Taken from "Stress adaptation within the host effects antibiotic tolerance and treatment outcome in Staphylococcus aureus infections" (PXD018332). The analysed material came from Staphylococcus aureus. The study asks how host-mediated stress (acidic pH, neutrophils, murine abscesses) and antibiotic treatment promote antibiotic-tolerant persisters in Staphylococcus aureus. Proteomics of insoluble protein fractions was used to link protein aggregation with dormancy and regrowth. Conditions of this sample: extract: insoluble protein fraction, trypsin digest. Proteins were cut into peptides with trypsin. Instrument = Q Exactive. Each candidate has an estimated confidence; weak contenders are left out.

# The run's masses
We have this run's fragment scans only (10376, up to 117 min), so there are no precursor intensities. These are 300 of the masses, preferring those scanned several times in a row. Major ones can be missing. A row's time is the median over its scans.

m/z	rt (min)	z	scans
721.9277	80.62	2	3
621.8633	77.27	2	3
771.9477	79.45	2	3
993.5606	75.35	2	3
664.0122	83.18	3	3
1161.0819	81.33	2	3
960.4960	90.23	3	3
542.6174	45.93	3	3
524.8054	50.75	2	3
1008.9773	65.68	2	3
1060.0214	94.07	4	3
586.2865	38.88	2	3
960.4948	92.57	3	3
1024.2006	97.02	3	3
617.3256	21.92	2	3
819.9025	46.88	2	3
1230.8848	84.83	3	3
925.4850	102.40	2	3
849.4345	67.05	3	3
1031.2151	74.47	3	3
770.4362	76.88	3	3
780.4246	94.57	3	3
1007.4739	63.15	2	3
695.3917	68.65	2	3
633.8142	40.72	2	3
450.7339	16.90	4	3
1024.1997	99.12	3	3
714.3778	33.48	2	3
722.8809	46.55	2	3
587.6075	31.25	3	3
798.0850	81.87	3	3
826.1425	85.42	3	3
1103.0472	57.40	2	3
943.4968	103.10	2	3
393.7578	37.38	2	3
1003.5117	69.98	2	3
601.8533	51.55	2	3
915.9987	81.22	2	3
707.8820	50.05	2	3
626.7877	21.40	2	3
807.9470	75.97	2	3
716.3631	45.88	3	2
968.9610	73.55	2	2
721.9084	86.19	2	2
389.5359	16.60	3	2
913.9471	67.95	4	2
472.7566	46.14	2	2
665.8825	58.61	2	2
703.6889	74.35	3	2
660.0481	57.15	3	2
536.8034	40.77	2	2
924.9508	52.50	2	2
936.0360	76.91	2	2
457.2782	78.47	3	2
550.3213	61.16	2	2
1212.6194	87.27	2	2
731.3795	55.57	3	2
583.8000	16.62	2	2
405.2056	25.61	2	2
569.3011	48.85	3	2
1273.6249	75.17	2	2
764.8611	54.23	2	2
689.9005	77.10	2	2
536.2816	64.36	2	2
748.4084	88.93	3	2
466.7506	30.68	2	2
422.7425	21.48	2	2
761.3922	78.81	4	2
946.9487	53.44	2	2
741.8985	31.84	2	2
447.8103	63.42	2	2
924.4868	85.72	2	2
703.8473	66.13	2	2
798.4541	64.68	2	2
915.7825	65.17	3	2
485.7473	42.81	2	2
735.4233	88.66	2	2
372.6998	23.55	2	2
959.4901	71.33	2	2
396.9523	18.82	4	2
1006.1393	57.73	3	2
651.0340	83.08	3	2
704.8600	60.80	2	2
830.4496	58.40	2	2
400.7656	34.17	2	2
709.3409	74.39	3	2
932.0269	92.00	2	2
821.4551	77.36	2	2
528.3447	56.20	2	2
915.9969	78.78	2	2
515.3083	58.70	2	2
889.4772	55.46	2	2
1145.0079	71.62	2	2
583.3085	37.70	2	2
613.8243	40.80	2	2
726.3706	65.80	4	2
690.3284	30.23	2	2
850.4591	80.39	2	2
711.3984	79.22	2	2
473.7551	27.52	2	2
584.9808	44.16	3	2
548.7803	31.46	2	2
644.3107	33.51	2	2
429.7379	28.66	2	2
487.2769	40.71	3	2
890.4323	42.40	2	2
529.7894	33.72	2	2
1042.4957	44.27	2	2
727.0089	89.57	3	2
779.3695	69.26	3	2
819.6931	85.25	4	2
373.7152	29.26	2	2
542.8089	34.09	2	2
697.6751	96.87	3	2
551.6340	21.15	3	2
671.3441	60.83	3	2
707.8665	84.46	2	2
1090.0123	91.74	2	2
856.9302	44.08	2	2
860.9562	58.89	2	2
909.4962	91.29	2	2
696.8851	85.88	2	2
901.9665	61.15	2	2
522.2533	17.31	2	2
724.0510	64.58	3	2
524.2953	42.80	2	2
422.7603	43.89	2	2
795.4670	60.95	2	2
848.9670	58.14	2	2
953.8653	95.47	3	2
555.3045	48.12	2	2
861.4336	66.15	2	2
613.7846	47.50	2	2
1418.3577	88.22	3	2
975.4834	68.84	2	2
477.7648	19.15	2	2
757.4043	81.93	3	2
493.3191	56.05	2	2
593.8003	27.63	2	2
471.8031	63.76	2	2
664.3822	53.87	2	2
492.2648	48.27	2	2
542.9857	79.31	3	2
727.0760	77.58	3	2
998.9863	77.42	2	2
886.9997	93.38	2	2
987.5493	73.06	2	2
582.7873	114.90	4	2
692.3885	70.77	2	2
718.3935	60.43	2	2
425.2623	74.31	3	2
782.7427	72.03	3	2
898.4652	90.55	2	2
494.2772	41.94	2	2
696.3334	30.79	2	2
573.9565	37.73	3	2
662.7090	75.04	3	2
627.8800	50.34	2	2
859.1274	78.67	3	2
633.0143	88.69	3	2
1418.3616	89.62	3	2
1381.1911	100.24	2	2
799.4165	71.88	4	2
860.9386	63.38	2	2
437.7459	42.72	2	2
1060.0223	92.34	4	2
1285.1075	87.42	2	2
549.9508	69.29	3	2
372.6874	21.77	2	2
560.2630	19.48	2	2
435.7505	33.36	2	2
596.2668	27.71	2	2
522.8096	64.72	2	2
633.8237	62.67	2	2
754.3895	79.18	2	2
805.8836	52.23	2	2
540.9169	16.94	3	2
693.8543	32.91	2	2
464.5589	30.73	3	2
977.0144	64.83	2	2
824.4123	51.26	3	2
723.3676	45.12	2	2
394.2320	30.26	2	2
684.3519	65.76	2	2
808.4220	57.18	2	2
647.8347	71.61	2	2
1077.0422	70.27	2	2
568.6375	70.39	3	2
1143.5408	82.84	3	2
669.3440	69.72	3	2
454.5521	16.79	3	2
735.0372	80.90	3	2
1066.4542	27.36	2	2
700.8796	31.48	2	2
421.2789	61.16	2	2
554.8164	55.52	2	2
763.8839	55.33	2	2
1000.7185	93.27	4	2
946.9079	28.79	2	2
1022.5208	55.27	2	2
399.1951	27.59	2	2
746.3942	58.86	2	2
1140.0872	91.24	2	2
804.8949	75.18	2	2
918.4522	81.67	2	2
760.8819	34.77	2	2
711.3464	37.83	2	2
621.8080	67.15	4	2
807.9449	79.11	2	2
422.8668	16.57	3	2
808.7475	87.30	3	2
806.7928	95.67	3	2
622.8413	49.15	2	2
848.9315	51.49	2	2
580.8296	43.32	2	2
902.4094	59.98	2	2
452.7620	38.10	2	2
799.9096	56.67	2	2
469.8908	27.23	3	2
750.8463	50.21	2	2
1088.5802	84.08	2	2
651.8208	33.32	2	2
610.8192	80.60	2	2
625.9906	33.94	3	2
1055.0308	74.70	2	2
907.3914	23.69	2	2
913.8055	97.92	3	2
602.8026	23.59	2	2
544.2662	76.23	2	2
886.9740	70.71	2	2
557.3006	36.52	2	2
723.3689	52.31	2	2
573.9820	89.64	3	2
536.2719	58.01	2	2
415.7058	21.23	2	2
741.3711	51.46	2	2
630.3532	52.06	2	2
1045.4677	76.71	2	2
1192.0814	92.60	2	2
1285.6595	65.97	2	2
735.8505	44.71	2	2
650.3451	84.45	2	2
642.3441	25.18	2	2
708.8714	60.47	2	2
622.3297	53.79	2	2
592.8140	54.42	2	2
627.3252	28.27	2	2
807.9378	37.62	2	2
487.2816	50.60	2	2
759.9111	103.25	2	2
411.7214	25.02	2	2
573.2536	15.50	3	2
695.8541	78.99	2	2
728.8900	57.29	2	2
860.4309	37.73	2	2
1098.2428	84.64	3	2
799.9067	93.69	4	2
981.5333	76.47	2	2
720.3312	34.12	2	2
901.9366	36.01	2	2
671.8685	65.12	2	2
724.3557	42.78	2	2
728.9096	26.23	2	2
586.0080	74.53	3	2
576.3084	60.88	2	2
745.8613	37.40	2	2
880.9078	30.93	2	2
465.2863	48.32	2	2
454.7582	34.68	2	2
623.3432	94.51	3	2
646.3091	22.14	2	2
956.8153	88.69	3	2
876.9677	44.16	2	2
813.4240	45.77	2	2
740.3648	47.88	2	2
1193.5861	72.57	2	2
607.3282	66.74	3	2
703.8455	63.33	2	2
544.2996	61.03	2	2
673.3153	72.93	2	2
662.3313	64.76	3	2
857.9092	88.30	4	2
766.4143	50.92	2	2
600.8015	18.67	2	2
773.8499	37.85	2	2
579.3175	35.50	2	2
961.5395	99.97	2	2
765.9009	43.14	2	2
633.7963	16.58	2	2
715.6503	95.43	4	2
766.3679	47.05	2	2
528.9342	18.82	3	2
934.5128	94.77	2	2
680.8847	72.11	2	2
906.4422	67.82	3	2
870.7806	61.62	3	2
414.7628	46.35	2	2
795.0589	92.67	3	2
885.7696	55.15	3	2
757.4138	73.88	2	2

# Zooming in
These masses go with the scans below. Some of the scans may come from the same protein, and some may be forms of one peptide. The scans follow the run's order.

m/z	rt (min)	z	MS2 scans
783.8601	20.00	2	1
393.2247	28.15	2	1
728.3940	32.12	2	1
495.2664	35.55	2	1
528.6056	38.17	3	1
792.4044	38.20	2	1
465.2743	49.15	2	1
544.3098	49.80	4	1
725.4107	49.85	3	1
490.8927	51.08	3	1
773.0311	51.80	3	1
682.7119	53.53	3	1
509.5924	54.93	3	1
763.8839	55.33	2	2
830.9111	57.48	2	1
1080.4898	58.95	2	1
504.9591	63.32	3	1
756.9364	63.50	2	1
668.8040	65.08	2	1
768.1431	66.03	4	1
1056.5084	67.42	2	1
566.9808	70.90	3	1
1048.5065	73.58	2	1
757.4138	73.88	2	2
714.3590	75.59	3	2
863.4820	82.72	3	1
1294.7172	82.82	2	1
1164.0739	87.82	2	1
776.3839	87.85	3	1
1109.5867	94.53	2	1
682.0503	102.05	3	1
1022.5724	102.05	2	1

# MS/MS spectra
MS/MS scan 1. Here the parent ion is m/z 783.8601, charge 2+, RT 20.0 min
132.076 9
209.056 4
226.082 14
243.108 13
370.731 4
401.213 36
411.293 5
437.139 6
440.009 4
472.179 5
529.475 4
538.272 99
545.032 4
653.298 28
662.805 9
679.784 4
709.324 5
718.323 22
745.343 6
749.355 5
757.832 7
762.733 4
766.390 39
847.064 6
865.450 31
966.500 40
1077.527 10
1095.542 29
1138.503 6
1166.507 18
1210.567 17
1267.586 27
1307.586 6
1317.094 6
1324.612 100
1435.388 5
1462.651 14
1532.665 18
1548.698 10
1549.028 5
Sequence: NQGGDETVIDHPER (0.99)
Peaks accounted for: y12 = 1324.612; y4 = 538.272; y8 = 966.500; y3 = 401.213; y7 = 865.450; y9 = 1095.542; y5 = 653.298; y11 = 1267.586; y13-NH3++ = 718.323; b11 = 1166.507; y10 = 1210.567; b2-NH3 = 226.082; b2 = 243.108; y9-H2O = 1077.527; y12++ = 662.805; a11 = 1138.503; y12-NH3 = 1307.586; y6-NH3 = 749.355; b5 = 472.179

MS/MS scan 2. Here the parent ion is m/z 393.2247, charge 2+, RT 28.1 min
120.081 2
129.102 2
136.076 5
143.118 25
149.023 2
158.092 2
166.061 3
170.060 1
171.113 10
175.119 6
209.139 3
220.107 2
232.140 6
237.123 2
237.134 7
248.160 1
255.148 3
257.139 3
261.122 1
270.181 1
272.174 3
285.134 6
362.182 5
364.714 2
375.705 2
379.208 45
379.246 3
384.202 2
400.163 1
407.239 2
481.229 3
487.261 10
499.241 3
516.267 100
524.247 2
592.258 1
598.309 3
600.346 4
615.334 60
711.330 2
Sequence: GIVHFGR (0.99)
Peaks accounted for: y4 = 516.267; y5 = 615.334; y3 = 379.208; a2 = 143.118; b2 = 171.113; int. VH = 237.134; y1 = 175.119; y2 = 232.140; int. HF = 285.134; y3-NH3 = 362.182; int. HF-CO = 257.139; y4-NH3 = 499.241; int. VH-CO = 209.139; a4 = 379.246; y5-NH3 = 598.309; y1-NH3 = 158.092; int. VHF = 384.202; y6++ = 364.714; imm F = 120.081; b4 = 407.239; b3 = 270.181

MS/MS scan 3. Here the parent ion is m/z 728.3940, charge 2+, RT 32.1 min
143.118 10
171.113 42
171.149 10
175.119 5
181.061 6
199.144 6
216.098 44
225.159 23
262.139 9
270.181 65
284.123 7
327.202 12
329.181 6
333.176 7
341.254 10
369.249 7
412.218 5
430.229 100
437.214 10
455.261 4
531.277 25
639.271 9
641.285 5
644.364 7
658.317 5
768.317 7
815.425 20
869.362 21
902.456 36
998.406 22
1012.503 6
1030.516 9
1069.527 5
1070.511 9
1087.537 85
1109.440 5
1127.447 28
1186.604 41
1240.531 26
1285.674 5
Sequence: VAVVGQSGNLTPADK (0.99)
Peaks accounted for: y4 = 430.229; y11 = 1087.537; b3 = 270.181; b2 = 171.113; y12 = 1186.604; y9 = 902.456; y5 = 531.277; y8 = 815.425; int. AVVG = 327.202; int. VV-CO = 171.149; a2 = 143.118; a4 = 341.254; y10 = 1030.516; y2 = 262.139; y11-NH3 = 1070.511; y3 = 333.176; b4 = 369.249; y6 = 644.364; int. PAD = 284.123; int. VV = 199.144; y10-H2O = 1012.503; y13 = 1285.674; y11-H2O = 1069.527; y4-H2O = 412.218
Likely co-fragmented peptide: SQIEETESDFDR/2 at m/z 728.32, with y1 = 175.119; b2 = 216.098; b3 = 329.181; y3 = 437.214; y5 = 639.271; y6 = 768.317; y7 = 869.362; y8 = 998.406; y9 = 1127.447; y10 = 1240.531

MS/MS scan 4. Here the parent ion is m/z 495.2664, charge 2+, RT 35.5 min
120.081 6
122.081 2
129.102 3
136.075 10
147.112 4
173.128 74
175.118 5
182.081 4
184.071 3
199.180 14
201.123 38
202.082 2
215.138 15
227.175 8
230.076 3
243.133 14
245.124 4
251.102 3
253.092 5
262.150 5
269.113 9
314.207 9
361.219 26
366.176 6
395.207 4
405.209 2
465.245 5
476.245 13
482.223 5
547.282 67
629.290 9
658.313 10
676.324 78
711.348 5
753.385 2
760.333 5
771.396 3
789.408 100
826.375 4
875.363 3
Sequence: SLLEADVSR (0.99)
Peaks accounted for: y7 = 789.408; y6 = 676.324; a2 = 173.128; y5 = 547.282; b2 = 201.123; y3 = 361.219; int. LE-CO = 215.138; int. LL-CO = 199.180; int. LE = 243.133; y4 = 476.245; y6-H2O = 658.313; b3 = 314.207; int. LL = 227.175; y1 = 175.118; y2 = 262.150; y7++ = 395.207; y2-NH3 = 245.124; y7-H2O = 771.396

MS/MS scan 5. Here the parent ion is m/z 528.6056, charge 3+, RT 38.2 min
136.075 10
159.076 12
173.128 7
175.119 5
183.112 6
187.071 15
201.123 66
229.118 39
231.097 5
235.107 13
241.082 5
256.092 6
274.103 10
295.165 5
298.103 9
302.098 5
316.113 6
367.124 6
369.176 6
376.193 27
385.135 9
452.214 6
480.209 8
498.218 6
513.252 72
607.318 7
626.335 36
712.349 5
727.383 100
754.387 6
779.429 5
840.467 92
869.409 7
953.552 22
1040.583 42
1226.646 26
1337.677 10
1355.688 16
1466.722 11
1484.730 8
Sequence: VEEGESLLTIHSNR (0.99)
Peaks accounted for: y6 = 727.383; y7 = 840.467; y4 = 513.252; a2 = 201.123; y9 = 1040.583; b2 = 229.118; y5 = 626.335; y3 = 376.193; y11 = 1226.646; y8 = 953.552; y12 = 1355.688; int. EG = 187.071; int. EG-CO = 159.076; y13-H2O = 1466.722; y12-H2O = 1337.677; int. GES = 274.103; int. EEG-H2O = 298.103; y13 = 1484.730; int. GES-H2O = 256.092; int. EEG = 316.113; y1 = 175.119

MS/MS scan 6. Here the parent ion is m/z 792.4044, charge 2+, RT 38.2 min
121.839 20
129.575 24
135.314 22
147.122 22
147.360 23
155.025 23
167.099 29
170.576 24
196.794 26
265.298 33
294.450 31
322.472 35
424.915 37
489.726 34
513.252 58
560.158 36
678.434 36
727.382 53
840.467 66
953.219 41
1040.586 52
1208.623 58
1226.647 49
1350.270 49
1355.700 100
Same neutral mass as scan 5, at another charge and at about the same time. The peaks in common include scan 5's y4, y6, y7, y9, y11 and y12.
Sequence: VEEGESLLTIHSNR (0.99)
Peaks accounted for: y12 = 1355.700; y7 = 840.467; y4 = 513.252; b11 = 1208.623; y6 = 727.382; y9 = 1040.586; y11 = 1226.647

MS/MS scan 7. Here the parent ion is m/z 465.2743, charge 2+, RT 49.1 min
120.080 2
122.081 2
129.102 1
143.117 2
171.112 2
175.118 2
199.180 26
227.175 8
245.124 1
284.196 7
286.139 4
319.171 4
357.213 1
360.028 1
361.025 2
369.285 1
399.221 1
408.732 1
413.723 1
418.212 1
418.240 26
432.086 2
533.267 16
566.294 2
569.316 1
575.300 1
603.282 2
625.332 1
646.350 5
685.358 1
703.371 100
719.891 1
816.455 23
Sequence: ILGLDVGSR (0.99)
Peaks accounted for: y7 = 703.371; a2 = 199.180; y4 = 418.240; y8 = 816.455; y5 = 533.267; b2 = 227.175; b3 = 284.196; y6 = 646.350; y3 = 319.171; int. GLD = 286.139; y1 = 175.118; int. LG-CO = 143.117; int. LG = 171.112; int. LGLD = 399.221; y7-H2O = 685.358; y2-NH3 = 245.124; y8++ = 408.732

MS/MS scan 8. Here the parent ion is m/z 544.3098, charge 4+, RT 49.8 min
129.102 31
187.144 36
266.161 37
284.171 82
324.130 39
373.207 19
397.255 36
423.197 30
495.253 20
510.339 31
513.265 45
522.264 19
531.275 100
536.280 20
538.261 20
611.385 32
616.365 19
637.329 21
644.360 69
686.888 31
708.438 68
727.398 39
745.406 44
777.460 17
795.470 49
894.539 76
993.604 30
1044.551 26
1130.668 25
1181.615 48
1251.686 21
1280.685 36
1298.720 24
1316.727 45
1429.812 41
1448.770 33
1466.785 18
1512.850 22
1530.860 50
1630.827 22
Sequence: KLDSSITIADHVVSPTLIHK (0.99)
Peaks accounted for: b5 = 531.275; y2 = 284.171; y8 = 894.539; b6 = 644.360; y6 = 708.438; y14 = 1530.860; y7 = 795.470; b11 = 1181.615; y12 = 1316.727; b5-H2O = 513.265; b7 = 745.406; y13 = 1429.812; b7-H2O = 727.398; int. ADH = 324.130; y2-H2O = 266.161; b12 = 1280.685; y3 = 397.255; b14-H2O = 1448.770; y5 = 611.385; y1-H2O = 129.102; y4 = 510.339; y9 = 993.604; int. ADHV = 423.197; b10 = 1044.551; y10 = 1130.668; y12-H2O = 1298.720; y14-H2O = 1512.850; a6 = 616.365; b7++ = 373.207; b14 = 1466.785; y7-H2O = 777.460

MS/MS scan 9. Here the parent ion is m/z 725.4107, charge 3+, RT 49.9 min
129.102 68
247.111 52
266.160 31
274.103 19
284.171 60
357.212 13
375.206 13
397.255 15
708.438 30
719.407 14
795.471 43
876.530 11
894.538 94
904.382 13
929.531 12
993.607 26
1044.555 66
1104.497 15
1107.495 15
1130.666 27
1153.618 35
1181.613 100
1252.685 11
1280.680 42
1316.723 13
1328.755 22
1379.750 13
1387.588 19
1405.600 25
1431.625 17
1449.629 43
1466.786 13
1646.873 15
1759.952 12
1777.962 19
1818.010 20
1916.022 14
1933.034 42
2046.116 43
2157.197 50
The same neutral mass as scan 8, at another charge and at about the same time. Shared peaks include scan 8's y2, y3, y6, y7, y8, y9, y10 and y12.
Sequence: KLDSSITIADHVVSPTLIHK (0.99)
Peaks accounted for: b11 = 1181.613; y8 = 894.538; y1-H2O = 129.102; b10 = 1044.555; y2 = 284.171; y7 = 795.471; y19 = 2046.116; b12 = 1280.680; y18 = 1933.034; a11 = 1153.618; y2-H2O = 266.160; y6 = 708.438; y10 = 1130.666; y9 = 993.607; y17 = 1818.010; b17 = 1777.962; y3 = 397.255; b16-H2O = 1646.873; parent-H2O+++ = 719.407; y18-NH3 = 1916.022; b3 = 357.212; y12 = 1316.723; b13 = 1379.750; b14 = 1466.786; b17-H2O = 1759.952; b9 = 929.531; a12 = 1252.685; y8-H2O = 876.530

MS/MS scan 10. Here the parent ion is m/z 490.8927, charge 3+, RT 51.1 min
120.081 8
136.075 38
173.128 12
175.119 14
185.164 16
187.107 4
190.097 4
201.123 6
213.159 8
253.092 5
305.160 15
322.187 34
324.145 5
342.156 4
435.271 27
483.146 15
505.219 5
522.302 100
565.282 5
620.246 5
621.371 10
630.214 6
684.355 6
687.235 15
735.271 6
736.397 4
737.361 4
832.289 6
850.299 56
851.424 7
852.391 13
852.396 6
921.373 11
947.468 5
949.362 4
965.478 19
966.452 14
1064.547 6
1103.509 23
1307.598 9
Sequence: YGFHDDDVSIFR (0.99)
Peaks accounted for: y4 = 522.302; b7 = 850.299; imm Y = 136.075; y2 = 322.187; y3 = 435.271; y9 = 1103.509; int. HDDD = 483.146; y2-NH3 = 305.160; y8 = 966.452; y1 = 175.119; int. SI-CO = 173.128; a8 = 921.373; y5 = 621.371; y11 = 1307.598; imm F = 120.081; y7 = 851.424; b7-H2O = 832.289; b6 = 735.271; int. SI = 201.123; int. HD = 253.092; b4 = 505.219; b5 = 620.246; b8 = 949.362; y6 = 736.397; int. GFH = 342.156; int. VS = 187.107

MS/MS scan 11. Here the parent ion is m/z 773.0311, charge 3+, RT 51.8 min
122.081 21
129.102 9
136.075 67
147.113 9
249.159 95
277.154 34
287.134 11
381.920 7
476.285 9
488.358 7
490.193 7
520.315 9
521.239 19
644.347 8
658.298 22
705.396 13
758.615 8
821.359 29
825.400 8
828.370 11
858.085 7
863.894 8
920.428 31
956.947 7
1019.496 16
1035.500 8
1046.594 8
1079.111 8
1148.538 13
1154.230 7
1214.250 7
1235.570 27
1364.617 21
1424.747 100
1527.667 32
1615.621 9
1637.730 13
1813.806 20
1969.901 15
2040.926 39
Sequence: YLAGVSAQYESEVVYHNMEK (0.99)
Peaks accounted for: a2 = 249.159; imm Y = 136.075; y18 = 2040.926; b2 = 277.154; y12 = 1527.667; y7 = 920.428; y6 = 821.359; y10 = 1235.570; y5 = 658.298; y11 = 1364.617; y15 = 1813.806; y4 = 521.239; y8 = 1019.496; y17 = 1969.901; y13-H2O = 1637.730; y9 = 1148.538; y13++ = 828.370; int. SAQ = 287.134; y1 = 147.113; y1-H2O = 129.102; y14++ = 863.894; y16++ = 956.947

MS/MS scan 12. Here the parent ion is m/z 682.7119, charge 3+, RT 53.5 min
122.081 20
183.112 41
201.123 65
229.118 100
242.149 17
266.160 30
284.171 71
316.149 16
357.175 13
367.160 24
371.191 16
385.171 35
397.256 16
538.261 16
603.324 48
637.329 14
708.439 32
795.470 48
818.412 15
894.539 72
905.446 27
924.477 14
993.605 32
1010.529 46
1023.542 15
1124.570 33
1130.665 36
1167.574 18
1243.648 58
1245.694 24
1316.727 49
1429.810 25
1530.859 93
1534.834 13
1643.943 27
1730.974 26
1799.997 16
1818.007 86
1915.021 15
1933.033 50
Relative to scan 8, the neutral mass is about 128.10 Da lighter. Shared peaks include that scan's y6, y7, y8, y9, y10, y12, y13 and y14.
Sequence: LDSSITIADHVVSPTLIHK (0.99)
Peaks accounted for: b2 = 229.118; y14 = 1530.859; y17 = 1818.007; y8 = 894.539; y2 = 284.171; a2 = 201.123; y18 = 1933.033; y12 = 1316.727; y7 = 795.470; y10 = 1130.665; b4-H2O = 385.171; y9 = 993.605; y6 = 708.439; y2-H2O = 266.160; y15 = 1643.943; y16 = 1730.974; y13 = 1429.810; y11 = 1245.694; y17-H2O = 1799.997; y3 = 397.256; b3 = 316.149; y18-H2O = 1915.021

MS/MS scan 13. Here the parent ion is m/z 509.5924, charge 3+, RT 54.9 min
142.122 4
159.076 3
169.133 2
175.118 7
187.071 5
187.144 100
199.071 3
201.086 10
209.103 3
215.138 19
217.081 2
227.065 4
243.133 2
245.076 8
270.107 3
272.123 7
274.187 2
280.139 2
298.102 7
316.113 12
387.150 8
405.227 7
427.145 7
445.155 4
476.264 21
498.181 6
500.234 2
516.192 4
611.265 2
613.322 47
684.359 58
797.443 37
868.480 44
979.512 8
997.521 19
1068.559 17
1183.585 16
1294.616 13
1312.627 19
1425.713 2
Sequence: TLEDAEALAHAMVR (0.99)
Peaks accounted for: a2 = 187.144; y6 = 684.359; y5 = 613.322; y8 = 868.480; y7 = 797.443; y4 = 476.264; y12 = 1312.627; b2 = 215.138; y9 = 997.521; y10 = 1068.559; y11 = 1183.585; y12-H2O = 1294.616; int. EDA = 316.113; int. AE = 201.086; int. DAEA = 387.150; y9-H2O = 979.512; int. ED = 245.076; int. EDA-H2O = 298.102; int. AEA = 272.123; y1 = 175.118; y3 = 405.227; int. DA = 187.071; int. ED-H2O = 227.065; int. EDAE = 445.155; int. AH = 209.103; int. DA-CO = 159.076; int. ED-CO = 217.081; y2 = 274.187; y13 = 1425.713; int. AHA = 280.139; int. LE = 243.133

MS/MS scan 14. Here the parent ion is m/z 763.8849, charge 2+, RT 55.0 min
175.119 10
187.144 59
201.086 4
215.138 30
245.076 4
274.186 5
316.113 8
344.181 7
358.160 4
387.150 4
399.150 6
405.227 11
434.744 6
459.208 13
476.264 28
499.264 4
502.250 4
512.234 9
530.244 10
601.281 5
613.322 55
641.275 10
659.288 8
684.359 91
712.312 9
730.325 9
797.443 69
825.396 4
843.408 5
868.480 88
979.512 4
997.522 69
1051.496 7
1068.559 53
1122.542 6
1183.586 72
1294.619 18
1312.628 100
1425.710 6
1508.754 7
The same neutral mass as scan 13, at another charge and at about the same time. Recurring here: that scan's y6, y7, y8, y9, y10, y11, y12 and y13.
Sequence: TLEDAEALAHAMVR (0.99)
Peaks accounted for: y12 = 1312.628; y6 = 684.359; y8 = 868.480; y11 = 1183.586; y7 = 797.443; y9 = 997.522; a2 = 187.144; y5 = 613.322; y10 = 1068.559; b2 = 215.138; y4 = 476.264; y12-H2O = 1294.619; b4 = 459.208; y3 = 405.227; y1 = 175.119; b5 = 530.244; b6-H2O = 641.275; b7 = 730.325; b5-H2O = 512.234; b7-H2O = 712.312; b6 = 659.288; int. EDA = 316.113; b3 = 344.181; b10 = 1051.496; b11 = 1122.542; y8++ = 434.744; y13 = 1425.710; b8 = 843.408; y2 = 274.186; int. DAEA = 387.150; y9++ = 499.264; int. AE = 201.086; int. ED = 245.076; b8-H2O = 825.396; y9-H2O = 979.512; int. LED = 358.160; a5 = 502.250

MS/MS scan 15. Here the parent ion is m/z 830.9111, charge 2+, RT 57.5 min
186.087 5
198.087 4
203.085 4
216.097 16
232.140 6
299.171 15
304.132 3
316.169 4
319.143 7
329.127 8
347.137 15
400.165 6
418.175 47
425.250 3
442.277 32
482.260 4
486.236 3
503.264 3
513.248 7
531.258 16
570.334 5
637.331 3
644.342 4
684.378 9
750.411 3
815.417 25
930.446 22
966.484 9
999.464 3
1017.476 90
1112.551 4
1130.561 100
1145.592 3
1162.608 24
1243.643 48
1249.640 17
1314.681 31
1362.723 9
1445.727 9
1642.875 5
Sequence: NTMAIISDMNQPLGR (0.99)
Peaks accounted for: y10 = 1130.561; y9 = 1017.476; y11 = 1243.643; b4 = 418.175; y4 = 442.277; y12 = 1314.681; y7 = 815.417; y8 = 930.446; b5 = 531.258; b2 = 216.097; b3 = 347.137; y6 = 684.378; y13 = 1445.727; b3-H2O = 329.127; a3 = 319.143; b5-H2O = 513.248; b4-H2O = 400.165; y2 = 232.140; y5 = 570.334; int. MAI = 316.169; b6 = 644.342; y10-H2O = 1112.551; int. MA = 203.085; b2-H2O = 198.087; int. TMA = 304.132; y9-H2O = 999.464; y4-NH3 = 425.250; a5 = 503.264

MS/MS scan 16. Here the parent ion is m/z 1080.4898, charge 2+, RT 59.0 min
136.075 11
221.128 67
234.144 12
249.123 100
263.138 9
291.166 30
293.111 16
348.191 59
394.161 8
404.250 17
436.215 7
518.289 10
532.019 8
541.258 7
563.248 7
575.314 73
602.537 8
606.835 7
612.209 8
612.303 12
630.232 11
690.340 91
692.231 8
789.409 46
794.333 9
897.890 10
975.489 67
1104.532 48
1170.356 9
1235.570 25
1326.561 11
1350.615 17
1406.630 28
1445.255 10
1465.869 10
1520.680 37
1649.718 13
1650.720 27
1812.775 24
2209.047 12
Sequence: TFVYENGNMEWVDGNLGSK (0.99)
Peaks accounted for: b2 = 249.123; y7 = 690.340; y6 = 575.314; y9 = 975.489; a2 = 221.128; b3 = 348.191; y10 = 1104.532; y8 = 789.409; y14 = 1520.680; y3 = 291.166; y13 = 1406.630; y11 = 1235.570; y16 = 1812.775; y4 = 404.250; int. YE = 293.111; y15 = 1649.718; y2 = 234.144; imm Y = 136.075; y16-H2O++ = 897.890; y5 = 518.289; int. VY = 263.138; b7-NH3 = 794.333

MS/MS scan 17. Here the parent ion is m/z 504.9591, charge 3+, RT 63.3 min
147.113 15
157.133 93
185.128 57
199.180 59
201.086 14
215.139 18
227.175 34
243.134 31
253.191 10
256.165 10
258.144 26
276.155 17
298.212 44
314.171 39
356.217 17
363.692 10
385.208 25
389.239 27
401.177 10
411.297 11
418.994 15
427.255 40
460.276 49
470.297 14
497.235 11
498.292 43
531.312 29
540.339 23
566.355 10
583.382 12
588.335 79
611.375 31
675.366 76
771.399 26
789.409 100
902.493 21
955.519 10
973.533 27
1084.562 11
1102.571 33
Sequence: ALLIEAINSGAALEK (0.99)
Peaks accounted for: y8 = 789.409; a2 = 157.133; y6 = 588.335; y7 = 675.366; int. LL-CO = 199.180; b2 = 185.128; y4 = 460.276; b3 = 298.212; int. LIEA = 427.255; int. IEA = 314.171; int. LL = 227.175; y11 = 1102.571; b6 = 611.375; int. IE = 243.134; y5 = 531.312; y3 = 389.239; y10 = 973.533; y8-H2O = 771.399; y2-H2O = 258.144; int. AALE = 385.208; b5 = 540.339; y9 = 902.493; int. IE-CO = 215.139; y2 = 276.155; int. LIE = 356.217; y1 = 147.113; int. EA = 201.086; a6 = 583.382; b4 = 411.297; y11-H2O = 1084.562; y10-H2O = 955.519; int. AAL = 256.165

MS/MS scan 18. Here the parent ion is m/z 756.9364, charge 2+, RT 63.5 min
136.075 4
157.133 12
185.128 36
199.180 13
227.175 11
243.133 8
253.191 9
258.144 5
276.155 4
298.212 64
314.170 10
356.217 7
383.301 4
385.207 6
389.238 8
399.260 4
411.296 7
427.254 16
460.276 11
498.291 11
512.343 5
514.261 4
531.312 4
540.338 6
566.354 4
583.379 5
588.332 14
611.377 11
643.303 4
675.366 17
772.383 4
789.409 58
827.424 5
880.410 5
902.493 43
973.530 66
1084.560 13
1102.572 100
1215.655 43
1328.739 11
The same neutral mass as scan 17, at another charge and at about the same time. The peaks in common include that scan's y4, y5, y6, y7, y8, y9, y10 and y11.
Sequence: ALLIEAINSGAALEK (0.99)
Peaks accounted for: y11 = 1102.572; y10 = 973.530; b3 = 298.212; y8 = 789.409; y9 = 902.493; y12 = 1215.655; b2 = 185.128; y7 = 675.366; int. LIEA = 427.254; y6 = 588.332; int. LL-CO = 199.180; y11-H2O = 1084.560; a2 = 157.133; b6 = 611.377; y13 = 1328.739; int. LL = 227.175; y4 = 460.276; int. IEA = 314.170; y3 = 389.238; int. IE = 243.133; int. LIE = 356.217; b4 = 411.296; int. AALE = 385.207; b5 = 540.338; a6 = 583.379; a5 = 512.343; y2-H2O = 258.144; y5 = 531.312; y2 = 276.155; a4 = 383.301; y8-NH3 = 772.383

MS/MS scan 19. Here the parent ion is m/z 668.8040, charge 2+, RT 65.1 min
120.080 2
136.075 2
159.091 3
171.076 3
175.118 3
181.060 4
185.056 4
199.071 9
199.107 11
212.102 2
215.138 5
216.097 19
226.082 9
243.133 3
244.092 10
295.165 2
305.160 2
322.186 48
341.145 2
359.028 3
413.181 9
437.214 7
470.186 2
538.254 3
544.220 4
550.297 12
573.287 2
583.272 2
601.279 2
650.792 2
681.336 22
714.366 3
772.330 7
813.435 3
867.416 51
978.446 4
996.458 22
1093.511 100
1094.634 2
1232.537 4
Sequence: NEPEWMLDFR (0.99)
Peaks accounted for: y8 = 1093.511; y6 = 867.416; y2 = 322.186; y5 = 681.336; y7 = 996.458; a2 = 216.097; y4 = 550.297; b2 = 244.092; b2-H2O = 226.082; int. PEW = 413.181; int. PEWMLD = 772.330; y3 = 437.214; int. PEWM = 544.220; y7-H2O = 978.446; imm W = 159.091; y1 = 175.118; y8-H2O++ = 538.254; y2-NH3 = 305.160; imm F = 120.080; b4 = 470.186; b3 = 341.145

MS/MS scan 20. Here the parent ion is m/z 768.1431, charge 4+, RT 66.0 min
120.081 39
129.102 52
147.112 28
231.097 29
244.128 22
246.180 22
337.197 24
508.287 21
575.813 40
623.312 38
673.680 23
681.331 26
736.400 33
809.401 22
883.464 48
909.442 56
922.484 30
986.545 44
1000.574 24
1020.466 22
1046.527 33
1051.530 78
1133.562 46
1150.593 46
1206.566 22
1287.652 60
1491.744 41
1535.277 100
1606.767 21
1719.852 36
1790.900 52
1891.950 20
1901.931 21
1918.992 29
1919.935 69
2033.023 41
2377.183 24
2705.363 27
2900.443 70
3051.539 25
Sequence: GLGHTGGTIDKLEAIDGFHVEIDEATFVK (0.99)
Peaks accounted for: parent++ = 1535.277; y9 = 1051.530; y11 = 1287.652; b10 = 909.442; y16 = 1790.900; y1-H2O = 129.102; y10 = 1150.593; y10-NH3 = 1133.562; y13 = 1491.744; y18 = 2033.023; b12++ = 575.813; imm F = 120.081; y15 = 1719.852; y8 = 922.484; y1 = 147.112; y25 = 2705.363; b8 = 681.331; b20+++ = 673.680; y7 = 809.401; y2 = 246.180; int. DK = 244.128; y14 = 1606.767; b19-H2O = 1901.931

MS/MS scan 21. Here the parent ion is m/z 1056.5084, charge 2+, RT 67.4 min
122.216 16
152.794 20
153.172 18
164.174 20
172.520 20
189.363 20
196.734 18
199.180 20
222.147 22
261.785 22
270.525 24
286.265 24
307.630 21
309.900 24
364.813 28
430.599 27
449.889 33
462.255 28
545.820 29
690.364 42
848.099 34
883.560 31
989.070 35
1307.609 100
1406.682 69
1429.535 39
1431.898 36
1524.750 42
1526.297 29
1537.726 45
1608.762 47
Sequence: AALTM(ox)AMVNSGDMIDLSDIK (0.90)
Peaks accounted for: y12 = 1307.609; y13 = 1406.682; y15 = 1608.762; y14 = 1537.726; y6 = 690.364; y4 = 462.255

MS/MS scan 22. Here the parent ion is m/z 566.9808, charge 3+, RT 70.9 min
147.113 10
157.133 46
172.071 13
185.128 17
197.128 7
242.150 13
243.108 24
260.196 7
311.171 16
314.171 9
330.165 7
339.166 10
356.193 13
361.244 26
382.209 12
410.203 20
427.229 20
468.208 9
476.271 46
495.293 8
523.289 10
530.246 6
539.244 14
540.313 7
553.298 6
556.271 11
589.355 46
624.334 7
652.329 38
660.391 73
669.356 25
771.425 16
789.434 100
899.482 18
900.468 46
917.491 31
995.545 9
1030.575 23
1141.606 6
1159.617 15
Sequence: AIGNALELQEAIDTLK (0.99)
Peaks accounted for: y7 = 789.434; y6 = 660.391; y5 = 589.355; a2 = 157.133; y8-NH3 = 900.468; y4 = 476.271; b7-NH3 = 652.329; y8 = 917.491; y3 = 361.244; b7 = 669.356; int. GNA = 243.108; y9 = 1030.575; b5 = 427.229; b5-NH3 = 410.203; y8-H2O = 899.482; b2 = 185.128; y7-H2O = 771.425; y10 = 1159.617; b4 = 356.193; int. GN = 172.071; b3 = 242.150; b6-NH3 = 523.289; y1 = 147.113; b4-NH3 = 339.166; int. ALE = 314.171; y2 = 260.196; int. IDT = 330.165; b6 = 540.313; y10-H2O = 1141.606

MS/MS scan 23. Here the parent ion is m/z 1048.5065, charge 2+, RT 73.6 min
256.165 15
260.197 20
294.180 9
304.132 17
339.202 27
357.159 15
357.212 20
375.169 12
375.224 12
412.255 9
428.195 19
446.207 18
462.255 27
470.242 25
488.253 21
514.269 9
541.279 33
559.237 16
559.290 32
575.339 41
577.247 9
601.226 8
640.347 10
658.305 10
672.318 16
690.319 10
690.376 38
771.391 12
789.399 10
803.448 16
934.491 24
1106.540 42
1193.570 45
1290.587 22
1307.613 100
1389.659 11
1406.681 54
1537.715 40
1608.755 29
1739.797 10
Against scan 21, the neutral mass is about 16.00 Da lighter. The peaks in common include that scan's y4, y12, y13, y14 and y15.
Sequence: AALTMAMVNSGDMIDLSDIK (0.99)
Peaks accounted for: y12 = 1307.613; y13 = 1406.681; y11 = 1193.570; y10 = 1106.540; y5 = 575.339; y14 = 1537.715; b6-H2O = 541.279; b6 = 559.290; y15 = 1608.755; b4-H2O = 339.202; y4 = 462.255; b5-H2O = 470.242; y8 = 934.491; y12-NH3 = 1290.587; b5 = 488.253; b4 = 357.212; y2 = 260.197; int. TMA = 304.132; b7-H2O = 672.318; y7 = 803.448; b3 = 256.165; y3 = 375.224; b8-H2O = 771.391; y13-NH3 = 1389.659; b8 = 789.399; y16 = 1739.797

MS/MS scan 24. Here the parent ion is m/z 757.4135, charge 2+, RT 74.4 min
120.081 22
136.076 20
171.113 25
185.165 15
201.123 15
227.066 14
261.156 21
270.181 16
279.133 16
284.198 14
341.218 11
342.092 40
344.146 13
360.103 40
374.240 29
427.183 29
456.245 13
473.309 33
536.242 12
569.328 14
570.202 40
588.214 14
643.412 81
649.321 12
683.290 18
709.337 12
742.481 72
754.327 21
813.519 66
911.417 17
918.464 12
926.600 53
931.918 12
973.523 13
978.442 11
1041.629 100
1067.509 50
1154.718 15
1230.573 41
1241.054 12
Sequence: EDDIDLAVGIVLNK (0.90)
Peaks accounted for: y10 = 1041.629; y6 = 643.412; y7 = 742.481; y8 = 813.519; y9 = 926.600; b5-H2O = 570.202; b3 = 360.103; b3-H2O = 342.092; y4 = 473.309; y3 = 374.240; int. AV = 171.113; b7-H2O = 754.327; y2 = 261.156; b6-H2O = 683.290; int. VGI = 270.181; y11 = 1154.718; int. LAV = 284.198; b2-H2O = 227.066; b5 = 588.214; int. DDI = 344.146; int. LAVG = 341.218

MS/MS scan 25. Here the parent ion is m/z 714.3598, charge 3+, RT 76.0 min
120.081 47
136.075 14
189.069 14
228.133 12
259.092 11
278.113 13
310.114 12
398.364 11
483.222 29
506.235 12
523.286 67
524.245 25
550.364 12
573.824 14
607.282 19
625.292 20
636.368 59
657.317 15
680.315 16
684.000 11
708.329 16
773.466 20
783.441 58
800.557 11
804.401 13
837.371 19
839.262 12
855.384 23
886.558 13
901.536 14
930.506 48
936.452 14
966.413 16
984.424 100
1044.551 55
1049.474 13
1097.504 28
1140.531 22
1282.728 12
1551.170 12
Sequence: DGHTLTTEEINFFIGGYVK (0.99)
Peaks accounted for: b9 = 984.424; y5 = 523.286; y6 = 636.368; y7 = 783.441; y9 = 1044.551; y8 = 930.506; imm F = 120.081; b10 = 1097.504; b5 = 524.245; b8 = 855.384; b6 = 625.292; b8-H2O = 837.371; b6-H2O = 607.282; b7-H2O = 708.329; b9-H2O = 966.413; imm Y = 136.075; int. GGY = 278.113; int. IN = 228.133; b3 = 310.114; b5-H2O = 506.235; int. EE = 259.092

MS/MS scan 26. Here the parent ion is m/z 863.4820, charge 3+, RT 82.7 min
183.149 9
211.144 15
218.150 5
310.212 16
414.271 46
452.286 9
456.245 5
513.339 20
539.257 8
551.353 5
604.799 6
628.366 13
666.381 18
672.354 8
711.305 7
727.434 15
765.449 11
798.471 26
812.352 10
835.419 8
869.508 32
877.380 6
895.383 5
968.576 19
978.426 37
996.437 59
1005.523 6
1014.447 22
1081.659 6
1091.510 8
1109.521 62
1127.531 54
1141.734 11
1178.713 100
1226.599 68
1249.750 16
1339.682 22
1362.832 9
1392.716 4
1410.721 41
Sequence: HSTGGVGDTTTLVLAPLVAAVDVPVAK (0.99)
Peaks accounted for: y12 = 1178.713; b13 = 1226.599; b12-H2O = 1109.521; b11-H2O = 996.437; b12 = 1127.531; y4 = 414.271; b15 = 1410.721; y9 = 869.508; y8 = 798.471; b14 = 1339.682; b11 = 1014.447; y5 = 513.339; y10 = 968.576; int. PLV = 310.212; y13 = 1249.750; int. PL = 211.144; y7 = 727.434; y6 = 628.366; b9 = 812.352; y14 = 1362.832; int. PLVAA = 452.286; int. PL-CO = 183.149; b6 = 539.257; b8 = 711.305; y11 = 1081.659; b13-H2O++ = 604.799; y2 = 218.150; int. PLVAAV = 551.353; b10-H2O = 895.383; b15-H2O = 1392.716

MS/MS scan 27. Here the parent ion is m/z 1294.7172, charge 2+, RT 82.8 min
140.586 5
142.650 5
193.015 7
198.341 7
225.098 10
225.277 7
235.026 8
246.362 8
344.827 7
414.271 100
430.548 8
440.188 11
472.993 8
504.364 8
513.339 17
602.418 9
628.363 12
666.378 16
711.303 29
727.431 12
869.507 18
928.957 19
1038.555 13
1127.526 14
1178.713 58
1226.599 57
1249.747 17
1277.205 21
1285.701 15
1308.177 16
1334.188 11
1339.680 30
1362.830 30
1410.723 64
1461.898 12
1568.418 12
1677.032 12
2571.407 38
Same neutral mass as scan 26, at another charge and at about the same time. Shared peaks include that scan's y4, y5, y6, y7, y9, y12, y13 and y14.
Sequence: HSTGGVGDTTTLVLAPLVAAVDVPVAK (0.90)
Peaks accounted for: y4 = 414.271; b15 = 1410.723; y12 = 1178.713; b13 = 1226.599; b14 = 1339.680; y14 = 1362.830; b8 = 711.303; y9 = 869.507; y5 = 513.339; y13 = 1249.747; parent-H2O++ = 1285.701; b12 = 1127.526; b22++ = 1038.555; y6 = 628.363; y7 = 727.431; y15 = 1461.898; b5 = 440.188; b2 = 225.098

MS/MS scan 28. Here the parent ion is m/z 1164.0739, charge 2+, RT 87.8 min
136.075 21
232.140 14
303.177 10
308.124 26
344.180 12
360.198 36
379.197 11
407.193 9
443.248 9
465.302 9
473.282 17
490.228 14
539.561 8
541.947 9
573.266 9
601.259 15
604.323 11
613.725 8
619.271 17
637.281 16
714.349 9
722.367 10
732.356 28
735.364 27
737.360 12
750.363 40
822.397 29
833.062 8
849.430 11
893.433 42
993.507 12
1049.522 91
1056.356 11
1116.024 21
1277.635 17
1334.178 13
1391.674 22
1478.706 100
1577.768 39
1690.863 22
Sequence: SGYVTELVSNDIGVASMMLGAGR (0.99)
Peaks accounted for: y15 = 1478.706; y11 = 1049.522; y9 = 893.433; b7 = 750.363; y16 = 1577.768; y4 = 360.198; y8 = 822.397; b7-H2O = 732.356; y7 = 735.364; b3 = 308.124; y17 = 1690.863; y14 = 1391.674; imm Y = 136.075; y5 = 473.282; y13 = 1277.635; b6-H2O = 619.271; b6 = 637.281; y2 = 232.140; b5-H2O = 490.228; int. TEL = 344.180; a4 = 379.197; y6 = 604.323; b8 = 849.430; y3 = 303.177; a7 = 722.367; b4 = 407.193; int. VTEL = 443.248

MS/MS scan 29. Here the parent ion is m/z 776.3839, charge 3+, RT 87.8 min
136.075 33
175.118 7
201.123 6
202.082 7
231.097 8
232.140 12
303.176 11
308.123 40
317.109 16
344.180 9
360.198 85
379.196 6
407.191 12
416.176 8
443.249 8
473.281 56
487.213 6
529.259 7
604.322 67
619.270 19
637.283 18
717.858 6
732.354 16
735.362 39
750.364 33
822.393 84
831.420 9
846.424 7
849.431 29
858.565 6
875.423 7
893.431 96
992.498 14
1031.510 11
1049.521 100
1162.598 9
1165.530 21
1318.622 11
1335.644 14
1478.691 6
The same neutral mass as scan 28, in a different charge state and at about the same time. Recurring here: scan 28's y4, y5, y6, y7, y8, y9, y11 and y15.
Sequence: SGYVTELVSNDIGVASMMLGAGR (0.99)
Peaks accounted for: y11 = 1049.521; y9 = 893.431; y4 = 360.198; y8 = 822.393; y6 = 604.322; y5 = 473.281; b3 = 308.123; y7 = 735.362; imm Y = 136.075; b7 = 750.364; b8 = 849.431; b11 = 1165.530; b6-H2O = 619.270; b6 = 637.283; int. SND = 317.109; b7-H2O = 732.354; y10 = 992.498; b13 = 1335.644; b4 = 407.191; y2 = 232.140; y3 = 303.176; y11-H2O = 1031.510; b13-NH3 = 1318.622; int. TEL = 344.180; b8-H2O = 831.420; y12 = 1162.598; int. VSND = 416.176; int. TE = 231.097; int. VTEL = 443.249; int. SN = 202.082; y1 = 175.118; y9-H2O = 875.423; int. VT = 201.123; a4 = 379.196; y15 = 1478.691

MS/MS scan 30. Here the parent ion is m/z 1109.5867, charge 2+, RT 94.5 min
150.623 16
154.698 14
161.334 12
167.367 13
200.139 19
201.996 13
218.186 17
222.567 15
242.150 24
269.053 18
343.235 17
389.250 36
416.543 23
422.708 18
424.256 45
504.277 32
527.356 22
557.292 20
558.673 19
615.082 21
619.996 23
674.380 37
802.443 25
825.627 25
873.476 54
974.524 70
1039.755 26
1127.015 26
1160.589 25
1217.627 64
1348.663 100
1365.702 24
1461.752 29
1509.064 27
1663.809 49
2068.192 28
Sequence: TVGIAISDIMGWTAQGLDTLR (0.90)
Peaks accounted for: y12 = 1348.663; y9 = 974.524; y11 = 1217.627; y8 = 873.476; y15 = 1663.809; b5-H2O = 424.256; y6 = 674.380; y3 = 389.250; y4 = 504.277; y13 = 1461.752; y7 = 802.443; int. GIA = 242.150

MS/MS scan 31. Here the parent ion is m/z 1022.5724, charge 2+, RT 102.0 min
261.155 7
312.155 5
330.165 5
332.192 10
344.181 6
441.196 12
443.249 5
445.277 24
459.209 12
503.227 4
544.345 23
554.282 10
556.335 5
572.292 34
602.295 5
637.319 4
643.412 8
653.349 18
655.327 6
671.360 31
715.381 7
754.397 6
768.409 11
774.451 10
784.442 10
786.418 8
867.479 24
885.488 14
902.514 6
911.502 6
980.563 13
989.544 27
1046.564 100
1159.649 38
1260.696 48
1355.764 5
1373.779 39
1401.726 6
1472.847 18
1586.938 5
Sequence: DLTELVLTLGSQMVVLANK (0.99)
Peaks accounted for: y10 = 1046.564; y12 = 1260.696; y13 = 1373.779; y11 = 1159.649; b5 = 572.292; b6 = 671.360; y9 = 989.544; y4 = 445.277; b8-H2O = 867.479; y5 = 544.345; y14 = 1472.847; b6-H2O = 653.349; b8 = 885.488; b9-H2O = 980.563; b4 = 459.209; b4-H2O = 441.196; b7 = 784.442; b5-H2O = 554.282; y3 = 332.192; y7 = 774.451; y6 = 643.412; y2 = 261.155; int. LTE = 344.181; y8 = 902.514; b13 = 1401.726; int. TELV = 443.249; y13-H2O = 1355.764; b3-H2O = 312.155; b3 = 330.165

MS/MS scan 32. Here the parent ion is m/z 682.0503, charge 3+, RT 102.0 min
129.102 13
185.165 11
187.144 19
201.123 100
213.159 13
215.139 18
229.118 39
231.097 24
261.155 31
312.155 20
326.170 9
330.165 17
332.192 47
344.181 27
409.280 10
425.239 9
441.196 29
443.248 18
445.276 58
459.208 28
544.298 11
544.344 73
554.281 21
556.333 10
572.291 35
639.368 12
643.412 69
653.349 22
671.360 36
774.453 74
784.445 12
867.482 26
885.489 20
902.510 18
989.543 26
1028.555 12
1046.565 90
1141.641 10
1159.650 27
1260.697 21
The same neutral mass as scan 31, in a different charge state and at about the same time. Shared peaks include scan 31's y5, y6, y7, y8, y9, y10, y11 and y12.
Sequence: DLTELVLTLGSQMVVLANK (0.99)
Peaks accounted for: a2 = 201.123; y10 = 1046.565; y7 = 774.453; y5 = 544.344; y6 = 643.412; y4 = 445.276; y3 = 332.192; b2 = 229.118; b6 = 671.360; b5 = 572.291; y2 = 261.155; b4-H2O = 441.196; b4 = 459.208; int. LTE = 344.181; y11 = 1159.650; b8-H2O = 867.482; y9 = 989.543; int. TE = 231.097; b6-H2O = 653.349; b5-H2O = 554.281; y12 = 1260.697; b8 = 885.489; b3-H2O = 312.155; int. LT-CO = 187.144; y8 = 902.510; int. LT = 215.139; y8-NH3++ = 443.248; b3 = 330.165; int. LV = 213.159; y1-H2O = 129.102; y10-H2O = 1028.555; b7 = 784.445; a5 = 544.298; int. LV-CO = 185.165; y11-H2O = 1141.641; int. LTE-H2O = 326.170

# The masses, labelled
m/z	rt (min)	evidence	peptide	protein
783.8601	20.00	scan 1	NQGGDETVIDHPER	pdp
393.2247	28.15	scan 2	GIVHFGR	SAV0846
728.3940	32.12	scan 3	VAVVGQSGNLTPADK	pdp
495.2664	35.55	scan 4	SLLEADVSR	SAV1616
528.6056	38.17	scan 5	VEEGESLLTIHSNR	pdp
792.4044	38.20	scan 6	VEEGESLLTIHSNR	pdp
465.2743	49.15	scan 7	ILGLDVGSR	SAV1616
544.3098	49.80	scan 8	KLDSSITIADHVVSPTLIHK	pdp
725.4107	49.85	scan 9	KLDSSITIADHVVSPTLIHK	pdp
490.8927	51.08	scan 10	YGFHDDDVSIFR	SAV0846
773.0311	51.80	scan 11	YLAGVSAQYESEVVYHNMEK	SAV0846
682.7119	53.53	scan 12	LDSSITIADHVVSPTLIHK	pdp
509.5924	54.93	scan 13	TLEDAEALAHAMVR	pdp
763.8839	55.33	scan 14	TLEDAEALAHAMVR	pdp
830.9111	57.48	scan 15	NTMAIISDMNQPLGR	pdp
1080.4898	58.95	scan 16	TFVYENGNMEWVDGNLGSK	SAV0846
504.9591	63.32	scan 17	ALLIEAINSGAALEK	pdp
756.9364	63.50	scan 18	ALLIEAINSGAALEK	pdp
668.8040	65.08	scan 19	NEPEWMLDFR	SAV0846
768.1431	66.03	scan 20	GLGHTGGTIDKLEAIDGFHVEIDEATFVK	pdp
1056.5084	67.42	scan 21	AALTM(ox)AMVNSGDMIDLSDIK	pdp
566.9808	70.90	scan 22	AIGNALELQEAIDTLK	pdp
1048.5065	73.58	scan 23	AALTMAMVNSGDMIDLSDIK	pdp
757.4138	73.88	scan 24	EDDIDLAVGIVLNK	pdp
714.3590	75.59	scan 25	DGHTLTTEEINFFIGGYVK	a variant or close relative of pdp
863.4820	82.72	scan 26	HSTGGVGDTTTLVLAPLVAAVDVPVAK	pdp
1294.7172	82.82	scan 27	HSTGGVGDTTTLVLAPLVAAVDVPVAK	pdp
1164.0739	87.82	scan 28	SGYVTELVSNDIGVASMMLGAGR	pdp
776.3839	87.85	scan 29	SGYVTELVSNDIGVASMMLGAGR	pdp
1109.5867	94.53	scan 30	TVGIAISDIMGWTAQGLDTLR	SAV1616
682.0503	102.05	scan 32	DLTELVLTLGSQMVVLANK	pdp
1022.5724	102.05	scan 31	DLTELVLTLGSQMVVLANK	pdp

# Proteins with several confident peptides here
- Scans 1, 3, 5, 6, 8, 9, 12, 13, 14, 15, 17, 18, 20, 21, 22, 23, 24, 25, 26, 27, 28, 29, 31 and 32: 16 peptides of Pyrimidine-nucleoside phosphorylase (pdp, Q99SC3) or of its close relatives.
- Scans 2, 10, 11, 16 and 19: 5 peptides of Iron-sulfur cluster assembly SufBD family protein SAV0846 (SAV0846, Q99VF9). These scans cover residues 13-24, 42-51, 115-134, 276-294 and 358-364 of its 465 residues.
- Scans 4, 7 and 30: 3 peptides of Putative pre-16S rRNA nuclease (SAV1616, P67489). These scans cover residues 6-35 and 110-118 of its 142 residues.